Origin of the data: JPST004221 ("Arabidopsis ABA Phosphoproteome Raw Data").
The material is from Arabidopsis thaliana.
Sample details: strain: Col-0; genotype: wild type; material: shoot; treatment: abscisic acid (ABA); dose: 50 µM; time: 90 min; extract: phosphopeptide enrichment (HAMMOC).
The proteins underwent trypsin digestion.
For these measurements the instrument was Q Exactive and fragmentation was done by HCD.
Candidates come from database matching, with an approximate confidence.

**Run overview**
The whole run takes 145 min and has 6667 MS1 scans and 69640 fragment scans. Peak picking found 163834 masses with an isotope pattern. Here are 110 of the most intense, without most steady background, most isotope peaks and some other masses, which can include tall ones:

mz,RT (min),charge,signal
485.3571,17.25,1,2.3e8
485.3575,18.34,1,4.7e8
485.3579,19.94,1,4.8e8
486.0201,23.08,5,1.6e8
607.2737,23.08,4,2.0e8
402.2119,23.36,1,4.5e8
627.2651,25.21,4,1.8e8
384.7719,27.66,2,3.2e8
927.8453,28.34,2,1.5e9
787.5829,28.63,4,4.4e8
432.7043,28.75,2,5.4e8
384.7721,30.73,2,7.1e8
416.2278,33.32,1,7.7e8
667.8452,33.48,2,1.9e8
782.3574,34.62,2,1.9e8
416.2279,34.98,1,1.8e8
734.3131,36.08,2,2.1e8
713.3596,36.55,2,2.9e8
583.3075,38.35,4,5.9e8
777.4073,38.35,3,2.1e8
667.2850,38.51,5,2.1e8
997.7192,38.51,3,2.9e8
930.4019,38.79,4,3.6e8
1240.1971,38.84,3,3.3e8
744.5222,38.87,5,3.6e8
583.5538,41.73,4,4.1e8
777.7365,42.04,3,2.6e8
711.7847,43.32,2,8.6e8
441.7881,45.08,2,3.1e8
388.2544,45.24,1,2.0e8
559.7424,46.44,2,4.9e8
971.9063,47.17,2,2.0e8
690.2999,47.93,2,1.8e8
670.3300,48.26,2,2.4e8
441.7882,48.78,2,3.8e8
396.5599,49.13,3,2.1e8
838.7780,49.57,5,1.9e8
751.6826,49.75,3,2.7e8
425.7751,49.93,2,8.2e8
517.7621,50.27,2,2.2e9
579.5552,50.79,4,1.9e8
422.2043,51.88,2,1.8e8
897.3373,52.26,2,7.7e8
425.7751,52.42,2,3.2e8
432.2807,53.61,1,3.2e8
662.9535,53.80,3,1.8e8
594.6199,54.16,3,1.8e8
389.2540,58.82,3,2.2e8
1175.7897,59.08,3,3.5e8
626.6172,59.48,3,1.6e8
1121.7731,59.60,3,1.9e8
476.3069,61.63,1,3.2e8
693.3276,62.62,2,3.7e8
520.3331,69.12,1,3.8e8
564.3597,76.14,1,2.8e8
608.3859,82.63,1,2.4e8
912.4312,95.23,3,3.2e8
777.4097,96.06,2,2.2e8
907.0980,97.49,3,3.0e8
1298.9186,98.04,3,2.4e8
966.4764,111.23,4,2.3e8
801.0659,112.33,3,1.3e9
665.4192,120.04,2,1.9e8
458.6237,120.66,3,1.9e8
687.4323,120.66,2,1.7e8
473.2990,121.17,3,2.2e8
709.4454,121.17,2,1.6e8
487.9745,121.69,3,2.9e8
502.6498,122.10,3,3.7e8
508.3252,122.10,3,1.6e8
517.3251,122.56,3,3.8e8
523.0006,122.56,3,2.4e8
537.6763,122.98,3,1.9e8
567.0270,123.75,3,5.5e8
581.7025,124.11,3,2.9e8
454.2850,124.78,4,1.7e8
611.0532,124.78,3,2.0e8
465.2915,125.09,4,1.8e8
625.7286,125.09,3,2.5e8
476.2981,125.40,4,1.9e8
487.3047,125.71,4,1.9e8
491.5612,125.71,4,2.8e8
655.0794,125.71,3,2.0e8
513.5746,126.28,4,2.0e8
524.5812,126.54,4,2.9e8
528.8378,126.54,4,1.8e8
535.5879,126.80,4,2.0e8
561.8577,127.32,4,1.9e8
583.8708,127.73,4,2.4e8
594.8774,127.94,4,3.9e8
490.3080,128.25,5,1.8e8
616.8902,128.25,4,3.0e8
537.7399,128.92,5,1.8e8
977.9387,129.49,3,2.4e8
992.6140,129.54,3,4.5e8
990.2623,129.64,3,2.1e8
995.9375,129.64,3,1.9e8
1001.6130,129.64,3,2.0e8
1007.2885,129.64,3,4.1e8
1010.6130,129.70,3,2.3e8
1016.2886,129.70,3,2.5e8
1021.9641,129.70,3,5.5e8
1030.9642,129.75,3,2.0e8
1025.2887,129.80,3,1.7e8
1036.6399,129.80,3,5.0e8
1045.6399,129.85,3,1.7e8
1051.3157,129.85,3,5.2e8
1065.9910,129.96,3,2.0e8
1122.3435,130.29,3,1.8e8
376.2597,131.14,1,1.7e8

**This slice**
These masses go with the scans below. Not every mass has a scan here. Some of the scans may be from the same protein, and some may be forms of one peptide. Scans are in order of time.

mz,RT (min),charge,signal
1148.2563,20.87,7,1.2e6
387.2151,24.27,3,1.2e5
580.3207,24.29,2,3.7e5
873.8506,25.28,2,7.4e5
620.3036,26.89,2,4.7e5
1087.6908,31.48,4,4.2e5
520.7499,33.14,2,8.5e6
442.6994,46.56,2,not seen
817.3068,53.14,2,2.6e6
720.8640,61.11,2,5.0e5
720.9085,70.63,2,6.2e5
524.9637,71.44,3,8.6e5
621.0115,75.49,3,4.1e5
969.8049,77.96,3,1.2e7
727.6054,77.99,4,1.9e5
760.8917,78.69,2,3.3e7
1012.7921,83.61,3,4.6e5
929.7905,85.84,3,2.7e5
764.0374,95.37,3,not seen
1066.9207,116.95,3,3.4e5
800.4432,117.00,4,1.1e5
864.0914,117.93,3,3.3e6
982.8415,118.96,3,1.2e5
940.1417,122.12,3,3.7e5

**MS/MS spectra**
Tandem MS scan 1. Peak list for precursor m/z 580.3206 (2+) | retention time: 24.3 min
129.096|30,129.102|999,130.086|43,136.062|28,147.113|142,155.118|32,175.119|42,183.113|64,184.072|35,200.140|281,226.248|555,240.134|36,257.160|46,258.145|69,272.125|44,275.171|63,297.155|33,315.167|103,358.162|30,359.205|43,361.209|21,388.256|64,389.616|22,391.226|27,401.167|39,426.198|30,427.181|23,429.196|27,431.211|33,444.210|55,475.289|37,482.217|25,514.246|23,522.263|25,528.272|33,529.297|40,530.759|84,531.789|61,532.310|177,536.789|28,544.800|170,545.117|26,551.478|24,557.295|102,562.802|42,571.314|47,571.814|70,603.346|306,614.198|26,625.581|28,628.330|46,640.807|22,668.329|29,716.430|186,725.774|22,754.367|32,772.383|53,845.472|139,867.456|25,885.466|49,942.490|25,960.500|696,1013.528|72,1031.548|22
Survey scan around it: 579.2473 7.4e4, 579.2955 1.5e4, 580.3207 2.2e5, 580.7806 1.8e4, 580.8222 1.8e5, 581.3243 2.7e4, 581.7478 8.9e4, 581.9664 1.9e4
Putative IDs:
* AKDELAGSIQK | 99%
From: Malate dehydrogenase 2, peroxisomal (PMDH2, Q9ZP05)
Peak annotations: 147.113 = y1, 275.171 = y2, 388.256 = y3, 475.289 = y4, 532.310 = y5, 603.346 = y6, 716.430 = y7, 845.472 = y8, 960.500 = y9, 544.800 = y10^2, 200.140 = b2, 315.167 = b3, 444.210 = b4, 557.295 = b5, 628.330 = b6, 772.383 = b8, 885.466 = b9, 1013.528 = b10, 129.102 = y1-H2O, 130.086 = y1-NH3, 257.160 = y2-H2O, 258.145 = y2-NH3, 942.490 = y9-H2O, 183.113 = b2-NH3, 297.155 = b3-H2O, 426.198 = b4-H2O, 427.181 = b4-NH3, 668.329 = b7-NH3, 754.367 = b8-H2O, 867.456 = b9-H2O, 529.297 = a5, 571.314 = p-H2O^2, 358.162 = int DEL, 429.196 = int DELA

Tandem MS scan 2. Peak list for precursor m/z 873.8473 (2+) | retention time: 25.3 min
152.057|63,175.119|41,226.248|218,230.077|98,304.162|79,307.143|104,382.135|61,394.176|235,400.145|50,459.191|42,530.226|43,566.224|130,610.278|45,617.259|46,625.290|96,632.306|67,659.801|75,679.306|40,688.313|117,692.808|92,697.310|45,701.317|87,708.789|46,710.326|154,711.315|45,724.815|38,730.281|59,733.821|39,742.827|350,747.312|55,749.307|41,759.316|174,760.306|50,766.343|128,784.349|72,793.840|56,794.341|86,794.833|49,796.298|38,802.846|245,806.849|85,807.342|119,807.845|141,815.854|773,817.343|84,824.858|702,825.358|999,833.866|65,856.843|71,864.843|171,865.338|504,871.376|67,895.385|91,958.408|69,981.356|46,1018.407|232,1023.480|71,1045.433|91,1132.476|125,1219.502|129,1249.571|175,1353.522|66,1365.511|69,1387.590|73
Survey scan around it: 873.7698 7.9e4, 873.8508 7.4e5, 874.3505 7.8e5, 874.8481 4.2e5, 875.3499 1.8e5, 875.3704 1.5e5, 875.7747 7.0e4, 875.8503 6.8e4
Putative IDs:
* NDTS[+79.9663]PEKESLGDSC[+57.0215]K | 99%
From: hypothetical protein (At3g47890, A0A7G2ER24)
Peak annotations: 307.143 = y2, 394.176 = y3, 566.224 = y5, 679.306 = y6, 766.343 = y7, 895.385 = y8, 1023.480 = y9, 1249.571 = y11, 625.290 = y11^2, 708.789 = y12^2, 759.316 = y13^2, 230.077 = b2, 981.356 = b8, 1353.522 = b12, 749.307 = y7-NH3, 659.801 = y12-H3PO4^2, 710.326 = y13-H3PO4^2, 400.145 = b4-H3PO4, 824.858 = p-H3PO4^2, 864.843 = p-H2O^2, 865.338 = p-NH3^2, 825.358 = p-H3PO4^2 13C

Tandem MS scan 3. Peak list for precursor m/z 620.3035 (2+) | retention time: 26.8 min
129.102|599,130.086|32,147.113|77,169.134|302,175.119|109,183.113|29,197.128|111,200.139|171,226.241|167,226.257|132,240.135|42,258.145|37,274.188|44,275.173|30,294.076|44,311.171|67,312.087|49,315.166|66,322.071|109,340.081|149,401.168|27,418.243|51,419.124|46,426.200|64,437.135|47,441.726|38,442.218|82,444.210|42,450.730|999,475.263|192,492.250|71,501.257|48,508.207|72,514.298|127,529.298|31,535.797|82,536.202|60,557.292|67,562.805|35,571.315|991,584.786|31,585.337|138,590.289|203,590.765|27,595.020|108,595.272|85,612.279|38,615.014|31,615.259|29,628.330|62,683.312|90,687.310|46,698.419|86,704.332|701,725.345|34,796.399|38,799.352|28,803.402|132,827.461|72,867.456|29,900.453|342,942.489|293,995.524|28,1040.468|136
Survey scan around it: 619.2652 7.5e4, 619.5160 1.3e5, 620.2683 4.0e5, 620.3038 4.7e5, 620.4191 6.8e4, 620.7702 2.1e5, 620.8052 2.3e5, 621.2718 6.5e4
Compared with scan 1, the neutral mass is about 79.97 Da heavier. Shared peaks include scan 1's b2, b3, b4, b5, b6, y1 and y2. Shifted by that mass, divided by the ion's charge: scan 1's y5 to 612.279, y6 to 683.312, y7 to 796.399, y9 to 1040.468, y10^2 to 584.786.
Putative IDs:
* AKDELAGS[+79.9663]IQK | 99%
From: Malate dehydrogenase 2, peroxisomal (PMDH2, Q9ZP05)
Peak annotations: 147.113 = y1, 275.173 = y2, 612.279 = y5, 683.312 = y6, 796.399 = y7, 1040.468 = y9, 584.786 = y10^2, 200.139 = b2, 315.166 = b3, 444.210 = b4, 557.292 = b5, 628.330 = b6, 129.102 = y1-H2O, 130.086 = y1-NH3, 258.145 = y2-NH3, 514.298 = y5-H3PO4, 585.337 = y6-H3PO4, 698.419 = y7-H3PO4, 827.461 = y8-H3PO4, 942.489 = y9-H3PO4, 535.797 = y10-H3PO4^2, 183.113 = b2-NH3, 426.200 = b4-H2O, 867.456 = b9-H3PO4, 995.524 = b10-H3PO4, 529.298 = a5, 571.315 = p-H3PO4^2

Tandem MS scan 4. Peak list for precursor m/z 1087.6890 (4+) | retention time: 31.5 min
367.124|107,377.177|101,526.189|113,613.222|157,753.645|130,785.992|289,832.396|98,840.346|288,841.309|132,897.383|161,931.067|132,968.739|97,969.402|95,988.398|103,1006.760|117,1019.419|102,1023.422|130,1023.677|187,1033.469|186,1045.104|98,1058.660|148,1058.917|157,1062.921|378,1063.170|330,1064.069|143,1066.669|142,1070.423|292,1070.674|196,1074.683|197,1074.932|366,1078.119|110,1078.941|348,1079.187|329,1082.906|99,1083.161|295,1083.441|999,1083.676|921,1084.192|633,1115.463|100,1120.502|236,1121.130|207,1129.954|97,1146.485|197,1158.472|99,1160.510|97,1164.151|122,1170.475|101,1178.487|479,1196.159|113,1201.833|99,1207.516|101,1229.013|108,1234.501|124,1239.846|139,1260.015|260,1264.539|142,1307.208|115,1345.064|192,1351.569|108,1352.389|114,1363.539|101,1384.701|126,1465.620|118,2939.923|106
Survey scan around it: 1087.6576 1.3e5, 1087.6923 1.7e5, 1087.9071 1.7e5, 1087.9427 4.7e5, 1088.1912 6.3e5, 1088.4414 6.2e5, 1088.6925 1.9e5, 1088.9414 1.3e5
Putative IDs:
* EEGNNSNNQNNDNNTGIYPHM[+15.9949]NEEHNSGSSGGSNNNLDSR | 90%
From: Regulatory protein NPR5 (NPR5, Q9ZVC2)
Peak annotations: 377.177 = y3, 832.396 = y7, 1033.469 = y10, 1120.502 = y11, 1207.516 = y12, 1264.539 = y13, 1351.569 = y14, 1465.620 = y15, 1129.954 = y21^2, 753.645 = y21^3, 1178.487 = y22^2, 785.992 = y22^3, 1260.015 = y23^2, 840.346 = y23^3, 1345.064 = y25^2, 968.739 = y27^3, 1006.760 = y28^3, 1045.104 = y29^3, 1121.130 = y31^3, 1201.833 = y33^3, 1239.846 = y34^3, 1146.485 = y22-CH4SO^2, 526.189 = b5-H2O, 613.222 = b6-H2O, 841.309 = b8-H2O, 1083.441 = p-NH3^4

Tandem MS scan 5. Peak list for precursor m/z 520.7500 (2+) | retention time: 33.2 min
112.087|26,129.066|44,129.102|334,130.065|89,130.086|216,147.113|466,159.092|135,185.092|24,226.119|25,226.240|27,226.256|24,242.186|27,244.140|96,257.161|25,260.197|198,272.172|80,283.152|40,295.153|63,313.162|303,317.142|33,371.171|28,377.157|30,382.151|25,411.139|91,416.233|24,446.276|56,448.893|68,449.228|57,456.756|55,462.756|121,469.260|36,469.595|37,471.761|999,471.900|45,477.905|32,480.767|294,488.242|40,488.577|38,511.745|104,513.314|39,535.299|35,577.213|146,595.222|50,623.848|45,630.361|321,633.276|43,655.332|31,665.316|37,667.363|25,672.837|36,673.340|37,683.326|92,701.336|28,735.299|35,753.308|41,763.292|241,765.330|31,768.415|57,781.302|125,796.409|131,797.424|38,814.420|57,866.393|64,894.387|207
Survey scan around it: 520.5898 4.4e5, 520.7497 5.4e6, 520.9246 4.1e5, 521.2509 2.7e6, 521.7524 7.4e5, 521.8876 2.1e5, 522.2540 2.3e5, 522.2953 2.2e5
Putative IDs:
* RSS[+79.9663]PSWLK | 98%
From: Small ribosomal subunit protein uS15z (RPS13A, P59223) (or a close relative)
Peak annotations: 147.113 = y1, 260.197 = y2, 446.276 = y3, 630.361 = y5, 244.140 = b2, 411.139 = b3, 595.222 = b5, 781.302 = b6, 894.387 = b7, 129.102 = y1-H2O, 130.086 = y1-NH3, 242.186 = y2-H2O, 313.162 = b3-H3PO4, 577.213 = b5-H2O, 683.326 = b6-H3PO4, 763.292 = b6-H2O, 382.151 = b6-H2O^2, 796.409 = b7-H3PO4, 753.308 = a6, 866.393 = a7, 471.761 = p-H3PO4^2, 511.745 = p-H2O^2, 185.092 = int PS, 371.171 = int PSW, 112.087 = immonium R-NH3, 159.092 = immonium W

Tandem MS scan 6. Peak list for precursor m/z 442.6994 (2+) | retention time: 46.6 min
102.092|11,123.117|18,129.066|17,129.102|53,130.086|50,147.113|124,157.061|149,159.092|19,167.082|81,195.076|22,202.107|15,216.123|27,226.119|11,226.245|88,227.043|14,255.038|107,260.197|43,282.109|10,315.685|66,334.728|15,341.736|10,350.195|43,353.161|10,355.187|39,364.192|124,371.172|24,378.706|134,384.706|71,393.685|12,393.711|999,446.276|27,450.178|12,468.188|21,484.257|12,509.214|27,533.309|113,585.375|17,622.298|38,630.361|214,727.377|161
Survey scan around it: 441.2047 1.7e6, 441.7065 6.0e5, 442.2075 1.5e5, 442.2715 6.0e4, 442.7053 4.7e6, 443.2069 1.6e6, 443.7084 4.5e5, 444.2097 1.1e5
Compared with scan 5, the neutral mass is about 156.10 Da lighter. Recurring here: scan 5's y1, y2, y3 and y5. Shifted by that mass: scan 5's b3 to 255.038 (b2 here).
Putative IDs:
* SS[+79.9663]PSWLK | 95%
From: Small ribosomal subunit protein uS15z (RPS13A, P59223) (or a close relative)
Peak annotations: 147.113 = y1, 260.197 = y2, 446.276 = y3, 533.309 = y4, 630.361 = y5, 315.685 = y5^2, 255.038 = b2, 129.102 = y1-H2O, 130.086 = y1-NH3, 350.195 = y6-H3PO4^2, 157.061 = b2-H3PO4, 227.043 = a2, 393.711 = p-H3PO4^2, 353.161 = int PSW-H2O, 371.172 = int PSW, 484.257 = int PSWL, 159.092 = immonium W

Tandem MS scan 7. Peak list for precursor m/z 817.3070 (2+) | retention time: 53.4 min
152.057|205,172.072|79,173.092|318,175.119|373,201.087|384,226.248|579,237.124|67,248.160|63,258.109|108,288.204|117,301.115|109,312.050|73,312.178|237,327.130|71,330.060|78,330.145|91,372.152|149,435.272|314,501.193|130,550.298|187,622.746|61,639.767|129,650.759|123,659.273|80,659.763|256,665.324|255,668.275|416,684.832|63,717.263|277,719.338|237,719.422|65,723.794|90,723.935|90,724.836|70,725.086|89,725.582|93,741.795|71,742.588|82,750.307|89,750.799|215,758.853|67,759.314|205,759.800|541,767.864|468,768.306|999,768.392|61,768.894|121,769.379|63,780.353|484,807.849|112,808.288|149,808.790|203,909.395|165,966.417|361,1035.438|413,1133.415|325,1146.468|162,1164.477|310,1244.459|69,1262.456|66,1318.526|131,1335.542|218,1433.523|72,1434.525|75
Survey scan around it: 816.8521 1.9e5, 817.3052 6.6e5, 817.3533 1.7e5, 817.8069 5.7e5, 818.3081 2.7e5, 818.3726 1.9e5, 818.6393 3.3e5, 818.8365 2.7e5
Putative IDs:
* AEGNES[+79.9663]GEDDDFLR | 99%
From: KRR1 family protein (At3g24080, F4J5D3)
Peak annotations: 175.119 = y1, 288.204 = y2, 435.272 = y3, 550.298 = y4, 665.324 = y5, 780.353 = y6, 909.395 = y7, 966.417 = y8, 1133.415 = y9, 1262.456 = y10, 1433.523 = y12, 717.263 = y12^2, 201.087 = b2, 258.109 = b3, 372.152 = b4, 501.193 = b5, 1035.438 = y9-H3PO4, 1164.477 = y10-H3PO4, 639.767 = y11-H3PO4^2, 1335.542 = y12-H3PO4, 668.275 = y12-H3PO4^2, 173.092 = a2, 808.790 = p-NH3^2, 172.072 = int GN, 301.115 = int EGN, 1434.525 = y12 13C

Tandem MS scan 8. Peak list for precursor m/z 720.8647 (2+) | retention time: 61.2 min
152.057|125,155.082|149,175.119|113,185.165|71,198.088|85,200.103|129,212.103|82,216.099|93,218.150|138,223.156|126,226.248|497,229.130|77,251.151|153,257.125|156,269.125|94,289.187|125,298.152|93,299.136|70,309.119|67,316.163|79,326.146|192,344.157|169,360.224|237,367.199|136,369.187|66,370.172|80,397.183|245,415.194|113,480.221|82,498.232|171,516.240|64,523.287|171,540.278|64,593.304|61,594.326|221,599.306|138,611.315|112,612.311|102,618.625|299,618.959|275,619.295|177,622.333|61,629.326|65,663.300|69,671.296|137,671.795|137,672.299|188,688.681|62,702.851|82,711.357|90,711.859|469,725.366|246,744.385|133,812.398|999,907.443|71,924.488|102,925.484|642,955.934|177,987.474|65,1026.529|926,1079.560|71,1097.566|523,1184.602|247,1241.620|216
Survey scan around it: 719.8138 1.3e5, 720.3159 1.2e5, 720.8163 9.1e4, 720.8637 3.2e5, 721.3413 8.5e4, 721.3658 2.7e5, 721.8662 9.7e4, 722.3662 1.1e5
Putative IDs:
* AGAGSATLSMAYAAAK | 99%
From: Malate dehydrogenase 2, peroxisomal (PMDH2, Q9ZP05)
Peak annotations: 218.150 = y2, 289.187 = y3, 360.224 = y4, 523.287 = y5, 594.326 = y6, 725.366 = y7, 812.398 = y8, 925.484 = y9, 1026.529 = y10, 1097.566 = y11, 1184.602 = y12, 1241.620 = y13, 200.103 = b3, 257.125 = b4, 344.157 = b5, 415.194 = b6, 516.240 = b7, 629.326 = b8, 1079.560 = y11-H2O, 540.278 = y11-H2O^2, 612.311 = y13-H2O^2, 326.146 = b5-H2O, 397.183 = b6-H2O, 498.232 = b7-H2O, 611.315 = b8-H2O, 229.130 = a4, 316.163 = a5, 711.859 = p-H2O^2, 198.088 = int AGS-H2O, 216.099 = int AGS

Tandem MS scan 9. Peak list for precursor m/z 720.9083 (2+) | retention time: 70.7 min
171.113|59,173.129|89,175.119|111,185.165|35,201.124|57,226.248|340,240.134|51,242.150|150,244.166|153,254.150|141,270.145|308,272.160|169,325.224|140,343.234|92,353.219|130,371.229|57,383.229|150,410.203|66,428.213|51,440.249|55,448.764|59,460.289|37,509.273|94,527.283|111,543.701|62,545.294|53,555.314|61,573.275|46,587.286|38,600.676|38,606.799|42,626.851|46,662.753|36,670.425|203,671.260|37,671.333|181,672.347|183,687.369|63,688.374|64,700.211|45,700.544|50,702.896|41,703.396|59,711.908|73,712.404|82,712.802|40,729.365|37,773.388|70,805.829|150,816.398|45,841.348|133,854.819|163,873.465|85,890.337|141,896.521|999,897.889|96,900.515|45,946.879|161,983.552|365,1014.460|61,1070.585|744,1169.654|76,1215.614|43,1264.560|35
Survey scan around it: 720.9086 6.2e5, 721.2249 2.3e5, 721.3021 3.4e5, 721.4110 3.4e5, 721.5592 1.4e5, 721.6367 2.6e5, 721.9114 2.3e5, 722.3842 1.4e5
Putative IDs:
* LGTVSSPEPISVVR | 99%
From: Bidirectional sugar transporter SWEET11 (SWEET11, Q9SMM5)
Peak annotations: 175.119 = y1, 460.289 = y4, 670.425 = y6, 896.521 = y8, 448.764 = y8^2, 983.552 = y9, 1070.585 = y10, 1169.654 = y11, 171.113 = b2, 272.160 = b3, 371.229 = b4, 545.294 = b6, 626.851 = y12-H2O^2, 254.150 = b3-H2O, 353.219 = b4-H2O, 440.249 = b5-H2O, 527.283 = b6-H2O, 244.166 = a3, 343.234 = a4, 711.908 = p-H2O^2, 173.129 = int TV-CO, 201.124 = int TV, 712.404 = p-H2O^2 13C

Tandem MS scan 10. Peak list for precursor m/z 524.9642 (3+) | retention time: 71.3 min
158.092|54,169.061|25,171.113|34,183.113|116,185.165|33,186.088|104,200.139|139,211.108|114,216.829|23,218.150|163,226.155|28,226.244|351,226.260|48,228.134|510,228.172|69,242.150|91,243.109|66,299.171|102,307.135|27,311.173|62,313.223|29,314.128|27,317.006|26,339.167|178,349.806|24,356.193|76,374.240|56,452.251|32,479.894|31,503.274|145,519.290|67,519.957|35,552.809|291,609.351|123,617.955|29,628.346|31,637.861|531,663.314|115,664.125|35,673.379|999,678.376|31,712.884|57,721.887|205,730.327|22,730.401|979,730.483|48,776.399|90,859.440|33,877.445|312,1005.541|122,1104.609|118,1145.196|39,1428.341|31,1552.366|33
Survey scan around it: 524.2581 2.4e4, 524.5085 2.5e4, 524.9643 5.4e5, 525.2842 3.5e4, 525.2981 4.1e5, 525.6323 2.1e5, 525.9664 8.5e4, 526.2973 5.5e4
Putative IDs:
* INAGIVKTLC[+57.0215]EGVAK | 99%
From: Malate dehydrogenase 2, peroxisomal (PMDH2, Q9ZP05)
Peak annotations: 218.150 = y2, 374.240 = y4, 663.314 = y6, 776.399 = y7, 877.445 = y8, 1005.541 = y9, 1104.609 = y10, 552.809 = y10^2, 609.351 = y11^2, 637.861 = y12^2, 673.379 = y13^2, 730.401 = y14^2, 228.134 = b2, 299.171 = b3, 356.193 = b4, 678.376 = b13^2, 859.440 = y8-H2O, 721.887 = y14-NH3^2, 211.108 = b2-NH3, 339.167 = b4-NH3, 452.251 = b5-NH3, 200.139 = a2, 519.290 = p-NH3^3, 158.092 = int NA-CO, 171.113 = int GI, 186.088 = int NA, 228.172 = int VK, 242.150 = int AGI, 243.109 = int NAG

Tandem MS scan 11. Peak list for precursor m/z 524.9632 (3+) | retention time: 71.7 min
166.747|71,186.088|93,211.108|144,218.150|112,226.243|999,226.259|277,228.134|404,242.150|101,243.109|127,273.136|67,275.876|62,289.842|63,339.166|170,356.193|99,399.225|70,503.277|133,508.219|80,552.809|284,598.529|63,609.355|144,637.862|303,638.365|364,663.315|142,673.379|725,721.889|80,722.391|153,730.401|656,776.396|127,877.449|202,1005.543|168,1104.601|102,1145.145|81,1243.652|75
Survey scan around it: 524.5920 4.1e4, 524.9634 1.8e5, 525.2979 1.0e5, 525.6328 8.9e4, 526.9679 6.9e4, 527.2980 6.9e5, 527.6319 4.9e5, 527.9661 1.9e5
The same precursor as scan 10 and at about the same time. The peaks in common include that scan's y8, y9, y10, y10^2, y11^2, y12^2, y13^2 and y14^2.
Putative IDs:
* INAGIVKTLC[+57.0215]EGVAK | 99%
From: Malate dehydrogenase 2, peroxisomal (PMDH2, Q9ZP05)
Peak annotations: 218.150 = y2, 503.277 = y5, 663.315 = y6, 776.396 = y7, 877.449 = y8, 1005.543 = y9, 1104.601 = y10, 552.809 = y10^2, 609.355 = y11^2, 637.862 = y12^2, 673.379 = y13^2, 730.401 = y14^2, 228.134 = b2, 356.193 = b4, 721.889 = y14-NH3^2, 211.108 = b2-NH3, 339.166 = b4-NH3, 186.088 = int NA, 242.150 = int AGI, 243.109 = int NAG, 638.365 = y12^2 13C

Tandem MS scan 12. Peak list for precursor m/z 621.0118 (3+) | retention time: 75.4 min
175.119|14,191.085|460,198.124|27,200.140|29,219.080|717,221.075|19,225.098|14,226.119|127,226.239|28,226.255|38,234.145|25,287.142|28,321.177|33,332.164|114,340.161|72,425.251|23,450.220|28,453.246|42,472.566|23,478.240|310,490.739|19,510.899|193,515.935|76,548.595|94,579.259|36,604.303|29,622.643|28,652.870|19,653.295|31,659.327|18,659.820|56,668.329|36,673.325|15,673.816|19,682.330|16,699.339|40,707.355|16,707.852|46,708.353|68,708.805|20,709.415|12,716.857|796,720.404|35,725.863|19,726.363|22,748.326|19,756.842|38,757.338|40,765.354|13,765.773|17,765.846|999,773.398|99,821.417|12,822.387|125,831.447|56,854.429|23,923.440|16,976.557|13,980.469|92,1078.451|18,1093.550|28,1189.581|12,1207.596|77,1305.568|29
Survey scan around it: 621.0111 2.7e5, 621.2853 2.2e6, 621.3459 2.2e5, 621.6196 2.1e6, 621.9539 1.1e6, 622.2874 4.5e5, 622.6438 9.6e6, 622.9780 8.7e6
Putative IDs:
* AKDELAGSIQKGVEFIR | 90%
From: Malate dehydrogenase 2, peroxisomal (PMDH2, Q9ZP05)
Peak annotations: 175.119 = y1, 720.404 = y6, 976.557 = y8, 652.870 = y12^2, 709.415 = y13^2, 831.447 = y15^2, 200.140 = b2, 668.329 = b7-NH3

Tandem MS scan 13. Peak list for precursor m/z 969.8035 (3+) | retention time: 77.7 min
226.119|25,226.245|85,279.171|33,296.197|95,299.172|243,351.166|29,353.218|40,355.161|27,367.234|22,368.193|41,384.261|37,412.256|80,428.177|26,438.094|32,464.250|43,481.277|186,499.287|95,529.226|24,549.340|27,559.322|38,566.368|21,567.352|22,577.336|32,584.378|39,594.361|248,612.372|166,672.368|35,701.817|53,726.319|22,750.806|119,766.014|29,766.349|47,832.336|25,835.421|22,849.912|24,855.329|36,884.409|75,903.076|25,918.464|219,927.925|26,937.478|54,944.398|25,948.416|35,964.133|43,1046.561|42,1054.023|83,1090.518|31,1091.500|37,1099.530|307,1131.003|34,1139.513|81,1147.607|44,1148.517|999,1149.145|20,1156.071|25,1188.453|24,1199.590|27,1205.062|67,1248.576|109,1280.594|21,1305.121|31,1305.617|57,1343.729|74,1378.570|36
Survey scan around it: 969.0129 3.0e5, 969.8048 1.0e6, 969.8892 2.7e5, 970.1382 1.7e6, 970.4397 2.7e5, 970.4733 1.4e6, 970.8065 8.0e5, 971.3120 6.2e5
Putative IDs:
* LGQLSIPQESSPC[+57.0215]S[+79.9663]PVTKPGSSGASLSR | 90%
From: Protein NBR1 homolog (NBR1, Q9SB64)
Peak annotations: 918.464 = y10, 1046.561 = y11, 1147.607 = y12, 1343.729 = y14, 672.368 = y14^2, 884.409 = y17^2, 927.925 = y18^2, 1148.517 = y22^2, 1205.062 = y23^2, 1248.576 = y24^2, 1305.121 = y25^2, 299.172 = b3, 412.256 = b4, 499.287 = b5, 612.372 = b6, 835.421 = y17-H3PO4^2, 1099.530 = y22-H3PO4^2, 1139.513 = y22-H2O^2, 1156.071 = y23-H3PO4^2, 1199.590 = y24-H3PO4^2, 481.277 = b5-H2O, 594.361 = b6-H2O, 384.261 = a4, 584.378 = a6, 964.133 = p-NH3^3, 226.119 = int PQ, 355.161 = int PQE, 529.226 = int PQESS, 1305.617 = y25^2 13C

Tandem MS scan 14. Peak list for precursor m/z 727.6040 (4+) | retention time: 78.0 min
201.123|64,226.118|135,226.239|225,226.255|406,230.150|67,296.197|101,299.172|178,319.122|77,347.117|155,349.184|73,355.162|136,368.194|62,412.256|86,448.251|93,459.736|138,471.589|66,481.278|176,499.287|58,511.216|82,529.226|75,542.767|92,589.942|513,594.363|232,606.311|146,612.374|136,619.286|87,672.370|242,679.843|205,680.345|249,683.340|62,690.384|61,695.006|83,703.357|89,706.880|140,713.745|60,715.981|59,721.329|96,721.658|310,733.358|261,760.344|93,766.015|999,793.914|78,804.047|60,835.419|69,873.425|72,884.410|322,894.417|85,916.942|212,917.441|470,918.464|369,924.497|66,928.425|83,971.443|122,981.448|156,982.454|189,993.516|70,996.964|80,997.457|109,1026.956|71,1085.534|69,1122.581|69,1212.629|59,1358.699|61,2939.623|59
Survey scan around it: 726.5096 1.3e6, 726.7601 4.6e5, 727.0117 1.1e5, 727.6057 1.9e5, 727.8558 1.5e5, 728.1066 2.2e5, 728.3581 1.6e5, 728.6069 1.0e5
The same neutral mass as scan 13, in a different charge state and at about the same time. Recurring here: that scan's b3, b4, b5, b6, y10, y14^2 and y17^2.
Putative IDs:
* LGQLSIPQESSPC[+57.0215]S[+79.9663]PVTKPGSSGASLSR | 90%
From: Protein NBR1 homolog (NBR1, Q9SB64)
Peak annotations: 918.464 = y10, 459.736 = y10^2, 672.370 = y14^2, 884.410 = y17^2, 589.942 = y17^3, 971.443 = y19^2, 766.015 = y22^3, 299.172 = b3, 412.256 = b4, 499.287 = b5, 612.374 = b6, 706.880 = y15-H3PO4^2, 835.419 = y17-H3PO4^2, 1026.956 = y20-H2O^2, 481.278 = b5-H2O, 594.363 = b6-H2O, 1122.581 = b11-H2O, 201.123 = int LS, 226.118 = int PQ, 230.150 = int TK, 355.162 = int PQE, 529.226 = int PQESS

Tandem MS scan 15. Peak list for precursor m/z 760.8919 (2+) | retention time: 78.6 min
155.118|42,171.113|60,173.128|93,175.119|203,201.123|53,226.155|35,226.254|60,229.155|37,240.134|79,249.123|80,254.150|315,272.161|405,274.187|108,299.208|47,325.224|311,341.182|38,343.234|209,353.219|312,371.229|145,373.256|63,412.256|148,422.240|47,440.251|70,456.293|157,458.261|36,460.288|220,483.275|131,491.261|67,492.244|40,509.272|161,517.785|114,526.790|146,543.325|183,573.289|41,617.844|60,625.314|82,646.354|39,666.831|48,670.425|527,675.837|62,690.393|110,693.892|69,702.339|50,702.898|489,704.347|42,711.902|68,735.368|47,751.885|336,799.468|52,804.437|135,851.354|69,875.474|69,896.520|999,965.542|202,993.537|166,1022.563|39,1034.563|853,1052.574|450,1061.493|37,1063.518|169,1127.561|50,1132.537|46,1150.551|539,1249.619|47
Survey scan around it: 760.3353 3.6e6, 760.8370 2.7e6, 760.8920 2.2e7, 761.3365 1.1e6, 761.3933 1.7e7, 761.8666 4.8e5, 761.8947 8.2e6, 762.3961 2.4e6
Compared with scan 9, this peptide measures about 79.97 Da heavier. The peaks in common include scan 9's b2, b3, b4, y1, y4, y6 and y8. Moved by the same mass: that scan's y9 to 1063.518, y10 to 1150.551, y11 to 1249.619.
Putative IDs:
* LGTVSS[+79.9663]PEPISVVR | 99%
From: Bidirectional sugar transporter SWEET11 (SWEET11, Q9SMM5)
Peak annotations: 175.119 = y1, 274.187 = y2, 373.256 = y3, 460.288 = y4, 670.425 = y6, 799.468 = y7, 896.520 = y8, 1063.518 = y9, 1150.551 = y10, 1249.619 = y11, 625.314 = y11^2, 675.837 = y12^2, 704.347 = y13^2, 171.113 = b2, 272.161 = b3, 371.229 = b4, 458.261 = b5, 851.354 = b8, 1061.493 = b10, 965.542 = y9-H3PO4, 483.275 = y9-H3PO4^2, 1052.574 = y10-H3PO4, 1132.537 = y10-H2O, 526.790 = y10-H3PO4^2, 666.831 = y12-H2O^2, 254.150 = b3-H2O, 353.219 = b4-H2O, 440.251 = b5-H2O, 343.234 = a4, 711.902 = p-H3PO4^2, 751.885 = p-H2O^2, 173.128 = int TV-CO, 201.123 = int TV

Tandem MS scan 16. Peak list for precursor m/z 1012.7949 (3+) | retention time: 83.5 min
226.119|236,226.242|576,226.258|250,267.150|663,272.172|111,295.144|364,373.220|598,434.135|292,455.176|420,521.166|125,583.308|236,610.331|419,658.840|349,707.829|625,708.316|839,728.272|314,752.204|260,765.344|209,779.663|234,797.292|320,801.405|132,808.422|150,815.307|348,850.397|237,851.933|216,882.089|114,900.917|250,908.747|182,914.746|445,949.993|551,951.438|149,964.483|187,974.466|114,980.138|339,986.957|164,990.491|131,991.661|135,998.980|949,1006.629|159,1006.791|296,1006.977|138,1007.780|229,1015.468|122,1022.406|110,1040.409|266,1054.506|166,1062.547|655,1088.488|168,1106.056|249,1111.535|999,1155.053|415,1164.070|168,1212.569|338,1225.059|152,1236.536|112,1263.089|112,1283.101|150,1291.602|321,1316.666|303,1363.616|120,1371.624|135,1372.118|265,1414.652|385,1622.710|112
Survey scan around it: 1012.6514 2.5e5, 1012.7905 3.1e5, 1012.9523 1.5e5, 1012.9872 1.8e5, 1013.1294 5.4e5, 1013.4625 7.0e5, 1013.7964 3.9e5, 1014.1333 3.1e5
Putative IDs:
* FFC[+57.0215]GTDSPQPVTGIDPTQHGSVPAS[+79.9663]PTR | 99%
From: Regulatory protein NPR5 (NPR5, Q9ZVC2)
Peak annotations: 373.220 = y3, 708.316 = y6, 951.438 = y9, 1088.488 = y10, 1414.652 = y13, 707.829 = y13^2, 765.344 = y14^2, 850.397 = y16^2, 900.917 = y17^2, 998.980 = y19^2, 1111.535 = y21^2, 1155.053 = y22^2, 1212.569 = y23^2, 1263.089 = y24^2, 1291.602 = y25^2, 1371.624 = y26^2, 914.746 = y26^3, 295.144 = b2, 455.176 = b3, 728.272 = b6, 815.307 = b7, 1040.409 = b9, 1236.536 = b11, 1622.710 = b15, 610.331 = y6-H3PO4, 1316.666 = y13-H3PO4, 658.840 = y13-H3PO4^2, 801.405 = y16-H3PO4^2, 851.933 = y17-H3PO4^2, 949.993 = y19-H3PO4^2, 1054.506 = y20-NH3^2, 1062.547 = y21-H3PO4^2, 1106.056 = y22-H3PO4^2, 797.292 = b7-H2O, 1022.406 = b9-H2O, 267.150 = a2, 980.138 = p-H3PO4^3, 1006.791 = p-H2O^3, 226.119 = int PQ, 434.135 = int C[+57.0215]GTD, 583.308 = int PVTGID, 1372.118 = y26^2 13C

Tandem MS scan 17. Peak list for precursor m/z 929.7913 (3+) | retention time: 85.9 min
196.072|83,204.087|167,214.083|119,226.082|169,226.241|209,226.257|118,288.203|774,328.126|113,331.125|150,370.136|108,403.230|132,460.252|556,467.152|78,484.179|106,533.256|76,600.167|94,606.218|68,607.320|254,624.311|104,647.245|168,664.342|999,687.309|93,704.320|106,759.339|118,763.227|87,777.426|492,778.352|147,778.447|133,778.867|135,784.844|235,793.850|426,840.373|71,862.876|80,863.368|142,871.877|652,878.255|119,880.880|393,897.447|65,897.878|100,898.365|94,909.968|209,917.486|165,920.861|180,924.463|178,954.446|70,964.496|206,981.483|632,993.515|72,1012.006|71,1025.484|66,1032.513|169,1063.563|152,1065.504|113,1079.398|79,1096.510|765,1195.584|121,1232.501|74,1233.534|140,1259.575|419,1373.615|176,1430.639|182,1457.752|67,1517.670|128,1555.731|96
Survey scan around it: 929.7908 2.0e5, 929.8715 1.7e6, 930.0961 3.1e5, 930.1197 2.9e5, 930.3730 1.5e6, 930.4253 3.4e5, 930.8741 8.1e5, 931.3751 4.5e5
Putative IDs:
* GHQM[+15.9949]QVTGVAIDNEDIVSSSVDQTLK | 60%
* something unlisted | 40%
From: hypothetical protein (AT9943_LOCUS11431, A0A7G2EML3), if the peptide is right
Peak annotations: 964.496 = y9, 1063.563 = y10, 954.446 = b9, 1025.484 = b10

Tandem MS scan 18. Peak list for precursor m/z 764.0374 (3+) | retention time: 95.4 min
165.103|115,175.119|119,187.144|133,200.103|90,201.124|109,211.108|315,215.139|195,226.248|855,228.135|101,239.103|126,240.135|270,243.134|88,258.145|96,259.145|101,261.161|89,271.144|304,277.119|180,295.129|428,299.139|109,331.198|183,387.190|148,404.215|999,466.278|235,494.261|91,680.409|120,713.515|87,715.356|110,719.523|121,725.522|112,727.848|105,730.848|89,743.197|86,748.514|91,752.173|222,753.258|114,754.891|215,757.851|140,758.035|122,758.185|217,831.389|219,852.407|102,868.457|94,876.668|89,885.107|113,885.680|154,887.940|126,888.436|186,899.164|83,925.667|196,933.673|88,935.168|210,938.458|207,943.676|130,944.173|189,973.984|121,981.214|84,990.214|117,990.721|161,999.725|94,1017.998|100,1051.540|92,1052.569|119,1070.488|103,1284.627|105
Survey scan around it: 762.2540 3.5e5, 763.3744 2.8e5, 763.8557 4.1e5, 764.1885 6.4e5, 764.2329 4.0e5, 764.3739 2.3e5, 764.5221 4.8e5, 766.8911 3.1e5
Putative IDs:
* AGAGSATLSM[+15.9949]AYAAAKFADAC[+57.0215]LR | 90%
From: Malate dehydrogenase 2, peroxisomal (PMDH2, Q9ZP05)
Peak annotations: 175.119 = y1, 852.407 = y7, 1051.540 = y9, 831.389 = y15^2, 887.940 = y16^2, 938.458 = y17^2, 973.984 = y18^2, 200.103 = b3, 758.035 = p-H2O^3, 888.436 = y16^2 13C

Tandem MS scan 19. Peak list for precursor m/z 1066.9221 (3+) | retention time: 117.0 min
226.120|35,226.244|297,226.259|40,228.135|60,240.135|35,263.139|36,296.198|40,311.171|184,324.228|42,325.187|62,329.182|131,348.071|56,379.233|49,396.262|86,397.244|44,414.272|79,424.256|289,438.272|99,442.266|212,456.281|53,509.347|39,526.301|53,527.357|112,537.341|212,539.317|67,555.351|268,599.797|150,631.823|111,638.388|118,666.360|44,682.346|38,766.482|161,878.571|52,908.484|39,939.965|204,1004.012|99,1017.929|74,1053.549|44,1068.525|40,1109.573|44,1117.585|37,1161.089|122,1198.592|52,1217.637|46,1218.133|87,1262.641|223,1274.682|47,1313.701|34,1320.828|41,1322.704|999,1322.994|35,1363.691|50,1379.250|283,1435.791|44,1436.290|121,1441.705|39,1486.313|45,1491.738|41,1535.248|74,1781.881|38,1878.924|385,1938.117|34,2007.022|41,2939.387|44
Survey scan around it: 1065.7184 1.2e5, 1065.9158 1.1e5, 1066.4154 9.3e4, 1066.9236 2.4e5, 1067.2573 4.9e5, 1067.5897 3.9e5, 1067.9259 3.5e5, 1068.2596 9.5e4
Putative IDs:
* AGVTILPLLSQVKPPSSFTPQEIEYLTNR | 99%
From: Malate dehydrogenase 2, peroxisomal (PMDH2, Q9ZP05)
Peak annotations: 666.360 = y5, 908.484 = y7, 1262.641 = y10, 631.823 = y10^2, 1363.691 = y11, 682.346 = y11^2, 1781.881 = y15, 1878.924 = y16, 939.965 = y16^2, 2007.022 = y17, 1004.012 = y17^2, 1053.549 = y18^2, 1117.585 = y19^2, 1161.089 = y20^2, 1217.637 = y21^2, 1322.704 = y23^2, 1379.250 = y24^2, 1435.791 = y25^2, 1486.313 = y26^2, 228.135 = b3, 329.182 = b4, 442.266 = b5, 555.351 = b6, 878.571 = b9, 1320.828 = b13, 1313.701 = y23-H2O^2, 311.171 = b4-H2O, 424.256 = b5-H2O, 537.341 = b6-H2O, 414.272 = a5, 527.357 = a6, 226.120 = int PQ, 324.228 = int ILP, 539.317 = int PLLSQ, 638.388 = int PLLSQV, 1218.133 = y21^2 13C, 1436.290 = y25^2 13C

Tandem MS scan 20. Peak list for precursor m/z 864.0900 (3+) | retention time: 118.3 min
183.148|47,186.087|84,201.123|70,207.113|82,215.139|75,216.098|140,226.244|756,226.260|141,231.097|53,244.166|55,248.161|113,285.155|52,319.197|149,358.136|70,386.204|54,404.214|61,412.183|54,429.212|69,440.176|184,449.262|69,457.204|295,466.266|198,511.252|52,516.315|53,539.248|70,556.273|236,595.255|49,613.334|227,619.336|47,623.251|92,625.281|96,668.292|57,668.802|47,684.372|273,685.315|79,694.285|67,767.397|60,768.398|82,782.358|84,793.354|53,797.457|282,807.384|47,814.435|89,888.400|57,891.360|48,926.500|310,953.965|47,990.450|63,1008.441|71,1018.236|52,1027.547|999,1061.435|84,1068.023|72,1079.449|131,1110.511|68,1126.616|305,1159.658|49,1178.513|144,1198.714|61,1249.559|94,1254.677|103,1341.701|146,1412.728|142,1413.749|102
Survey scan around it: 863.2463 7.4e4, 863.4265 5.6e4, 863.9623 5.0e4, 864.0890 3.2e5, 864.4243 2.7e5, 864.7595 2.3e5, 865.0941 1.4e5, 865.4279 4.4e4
Putative IDs:
* GDANVVEC[+57.0215]SFVASQVTELAFFATK | 99%
From: Malate dehydrogenase 2, peroxisomal (PMDH2, Q9ZP05)
Peak annotations: 248.161 = y2, 319.197 = y3, 466.266 = y4, 613.334 = y5, 684.372 = y6, 797.457 = y7, 926.500 = y8, 1027.547 = y9, 1126.616 = y10, 1254.677 = y11, 1341.701 = y12, 358.136 = b4, 457.204 = b5, 556.273 = b6, 685.315 = b7, 1079.449 = b10, 1178.513 = b11, 1249.559 = b12, 440.176 = b5-NH3, 539.248 = b6-NH3, 668.292 = b7-NH3, 1061.435 = b10-H2O, 216.098 = a3, 429.212 = a5, 186.087 = int AN, 201.123 = int VT, 231.097 = int TE, 285.155 = int ANV, 386.204 = int VASQ

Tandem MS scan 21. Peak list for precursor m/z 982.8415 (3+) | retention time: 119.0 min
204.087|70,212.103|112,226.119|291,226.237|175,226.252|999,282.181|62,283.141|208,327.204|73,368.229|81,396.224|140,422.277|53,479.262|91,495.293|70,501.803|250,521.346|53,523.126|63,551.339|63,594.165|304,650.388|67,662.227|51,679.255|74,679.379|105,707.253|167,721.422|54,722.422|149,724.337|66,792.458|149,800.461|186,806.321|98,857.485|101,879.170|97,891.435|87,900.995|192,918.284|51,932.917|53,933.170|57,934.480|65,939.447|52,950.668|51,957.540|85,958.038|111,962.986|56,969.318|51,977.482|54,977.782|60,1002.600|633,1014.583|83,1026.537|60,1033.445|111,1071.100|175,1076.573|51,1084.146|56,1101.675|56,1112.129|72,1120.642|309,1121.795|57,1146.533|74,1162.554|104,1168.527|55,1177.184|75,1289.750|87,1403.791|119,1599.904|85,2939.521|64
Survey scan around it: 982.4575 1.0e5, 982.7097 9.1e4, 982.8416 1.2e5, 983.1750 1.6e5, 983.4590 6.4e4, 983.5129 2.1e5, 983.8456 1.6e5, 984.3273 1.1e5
Putative IDs:
* C[+47.9847]C[+57.0215]PNAIVNLISNPVNSTVPIAAEVFKK | 85%
* something unlisted | 15%
From: Malate dehydrogenase 2, peroxisomal (PMDH2, Q9ZP05)
Peak annotations: 422.277 = y3, 521.346 = y4, 650.388 = y5, 721.422 = y6, 792.458 = y7, 1002.600 = y9, 501.803 = y9^2, 1101.675 = y10, 551.339 = y10^2, 1289.750 = y12, 1403.791 = y13, 1599.904 = y15, 800.461 = y15^2, 857.485 = y16^2, 900.995 = y17^2, 957.540 = y18^2, 1071.100 = y20^2, 1120.642 = y21^2, 1177.184 = y22^2, 879.170 = y25^3, 523.126 = b4, 594.165 = b5, 707.253 = b6, 806.321 = b7, 1033.445 = b9, 1146.533 = b10, 1112.129 = y21-NH3^2, 679.255 = a6, 212.103 = int PN, 282.181 = int PIA, 283.141 = int PNA, 327.204 = int IVN, 396.224 = int PNAI, 495.293 = int PNAIV, 958.038 = y18^2 13C

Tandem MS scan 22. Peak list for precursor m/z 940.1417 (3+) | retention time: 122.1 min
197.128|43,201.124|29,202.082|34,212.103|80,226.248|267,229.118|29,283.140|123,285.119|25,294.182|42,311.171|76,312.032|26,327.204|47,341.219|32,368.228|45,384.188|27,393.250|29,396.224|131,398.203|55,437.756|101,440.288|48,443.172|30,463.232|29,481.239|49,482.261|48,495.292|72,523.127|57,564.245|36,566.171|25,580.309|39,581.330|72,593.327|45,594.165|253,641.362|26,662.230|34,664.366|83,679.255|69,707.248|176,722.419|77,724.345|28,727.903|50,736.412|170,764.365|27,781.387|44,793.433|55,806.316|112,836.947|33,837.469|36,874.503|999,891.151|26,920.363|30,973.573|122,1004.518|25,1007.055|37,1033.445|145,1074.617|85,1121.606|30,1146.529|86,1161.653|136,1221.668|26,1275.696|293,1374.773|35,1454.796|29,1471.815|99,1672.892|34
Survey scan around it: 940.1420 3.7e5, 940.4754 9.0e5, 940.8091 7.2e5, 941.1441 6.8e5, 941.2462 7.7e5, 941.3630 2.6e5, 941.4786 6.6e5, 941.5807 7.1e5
Against scan 21, this peptide measures about 128.10 Da lighter. The peaks in common include that scan's b4, b5, b6, b7, b9 and b10. Moved by the same mass: that scan's y3 to 294.182 (y2 here), y4 to 393.250 (y3 here), y6 to 593.327 (y5 here), y7 to 664.366 (y6 here), y9 to 874.503 (y8 here).
Putative IDs:
* C[+47.9847]C[+57.0215]PNAIVNLISNPVNSTVPIAAEVFK | 90%
From: Malate dehydrogenase 2, peroxisomal (PMDH2, Q9ZP05)
Peak annotations: 294.182 = y2, 393.250 = y3, 197.128 = y3^2, 593.327 = y5, 664.366 = y6, 874.503 = y8, 437.756 = y8^2, 973.573 = y9, 1074.617 = y10, 1161.653 = y11, 581.330 = y11^2, 1275.696 = y12, 1374.773 = y13, 1471.815 = y14, 736.412 = y14^2, 793.433 = y15^2, 1672.892 = y16, 836.947 = y16^2, 1007.055 = y19^2, 312.032 = b2, 523.127 = b4, 594.165 = b5, 707.248 = b6, 806.316 = b7, 920.363 = b8, 1033.445 = b9, 1146.529 = b10, 1454.796 = y14-NH3, 727.903 = y14-NH3^2, 566.171 = a5, 679.255 = a6, 201.124 = int IS, 202.082 = int SN, 212.103 = int PN, 229.118 = int EV, 283.140 = int PNA, 311.171 = int NPV, 327.204 = int IVN, 341.219 = int NLI, 396.224 = int PNAI, 398.203 = int SNPV, 440.288 = int IVNL, 443.172 = int C[+57.0215]PNA, 482.261 = int PIAAE, 495.292 = int PNAIV

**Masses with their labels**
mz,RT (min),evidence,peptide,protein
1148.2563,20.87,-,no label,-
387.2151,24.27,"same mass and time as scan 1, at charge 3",AKDELAGSIQK,PMDH2
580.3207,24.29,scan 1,AKDELAGSIQK,PMDH2
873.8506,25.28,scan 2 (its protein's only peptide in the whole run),NDTS[+79.9663]PEKESLGDSC[+57.0215]K,hypothetical protein (A0A7G2ER24) (rests on one peptide)
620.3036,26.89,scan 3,AKDELAGS[+79.9663]IQK,PMDH2
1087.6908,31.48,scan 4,EEGNNSNNQNNDNNTGIYPHM[+15.9949]NEEHNSGSSGGSNNNLDSR,NPR5
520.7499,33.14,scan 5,RSS[+79.9663]PSWLK,RPS13A (or a close relative)
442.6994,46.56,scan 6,SS[+79.9663]PSWLK,RPS13A (or a close relative)
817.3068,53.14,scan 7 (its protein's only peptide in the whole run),AEGNES[+79.9663]GEDDDFLR,KRR1 family protein (F4J5D3) (rests on one peptide)
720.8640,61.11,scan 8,AGAGSATLSMAYAAAK,PMDH2
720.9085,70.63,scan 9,LGTVSSPEPISVVR,SWEET11
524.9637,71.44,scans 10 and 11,INAGIVKTLC[+57.0215]EGVAK,PMDH2
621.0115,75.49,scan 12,AKDELAGSIQKGVEFIR,PMDH2
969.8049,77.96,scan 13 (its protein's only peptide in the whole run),LGQLSIPQESSPC[+57.0215]S[+79.9663]PVTKPGSSGASLSR,NBR1 (rests on one peptide)
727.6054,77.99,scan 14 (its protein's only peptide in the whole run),LGQLSIPQESSPC[+57.0215]S[+79.9663]PVTKPGSSGASLSR,NBR1 (rests on one peptide)
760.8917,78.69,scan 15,LGTVSS[+79.9663]PEPISVVR,SWEET11
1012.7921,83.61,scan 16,FFC[+57.0215]GTDSPQPVTGIDPTQHGSVPAS[+79.9663]PTR,NPR5
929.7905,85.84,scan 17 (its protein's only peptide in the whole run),GHQM[+15.9949]QVTGVAIDNEDIVSSSVDQTLK (uncertain),"hypothetical protein (A0A7G2EML3), if the peptide is right (rests on one peptide)"
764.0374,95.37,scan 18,AGAGSATLSM[+15.9949]AYAAAKFADAC[+57.0215]LR,PMDH2
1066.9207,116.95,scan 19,AGVTILPLLSQVKPPSSFTPQEIEYLTNR,PMDH2
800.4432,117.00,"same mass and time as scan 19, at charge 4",AGVTILPLLSQVKPPSSFTPQEIEYLTNR,PMDH2
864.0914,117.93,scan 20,GDANVVEC[+57.0215]SFVASQVTELAFFATK,PMDH2
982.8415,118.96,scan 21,C[+47.9847]C[+57.0215]PNAIVNLISNPVNSTVPIAAEVFKK,PMDH2
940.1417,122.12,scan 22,C[+47.9847]C[+57.0215]PNAIVNLISNPVNSTVPIAAEVFK,PMDH2

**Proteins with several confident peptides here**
- Scans 1, 3, 8, 10, 11, 12, 18, 19, 20, 21 and 22: 9 peptides of Malate dehydrogenase 2, peroxisomal (PMDH2, Q9ZP05). These scans cover residues 134-175, 219-247, 260-282, 286-309 and 337-353 of its 354 residues.
- Scans 4 and 16: 2 peptides of Regulatory protein NPR5 (NPR5, Q9ZVC2). These scans cover residues 54-81 and 400-439 of its 491 residues.
- Scans 5 and 6: 2 peptides of Small ribosomal subunit protein uS15z (RPS13A, P59223). These scans cover residues 20-27 of its 151 residues. Each could also come from a close relative.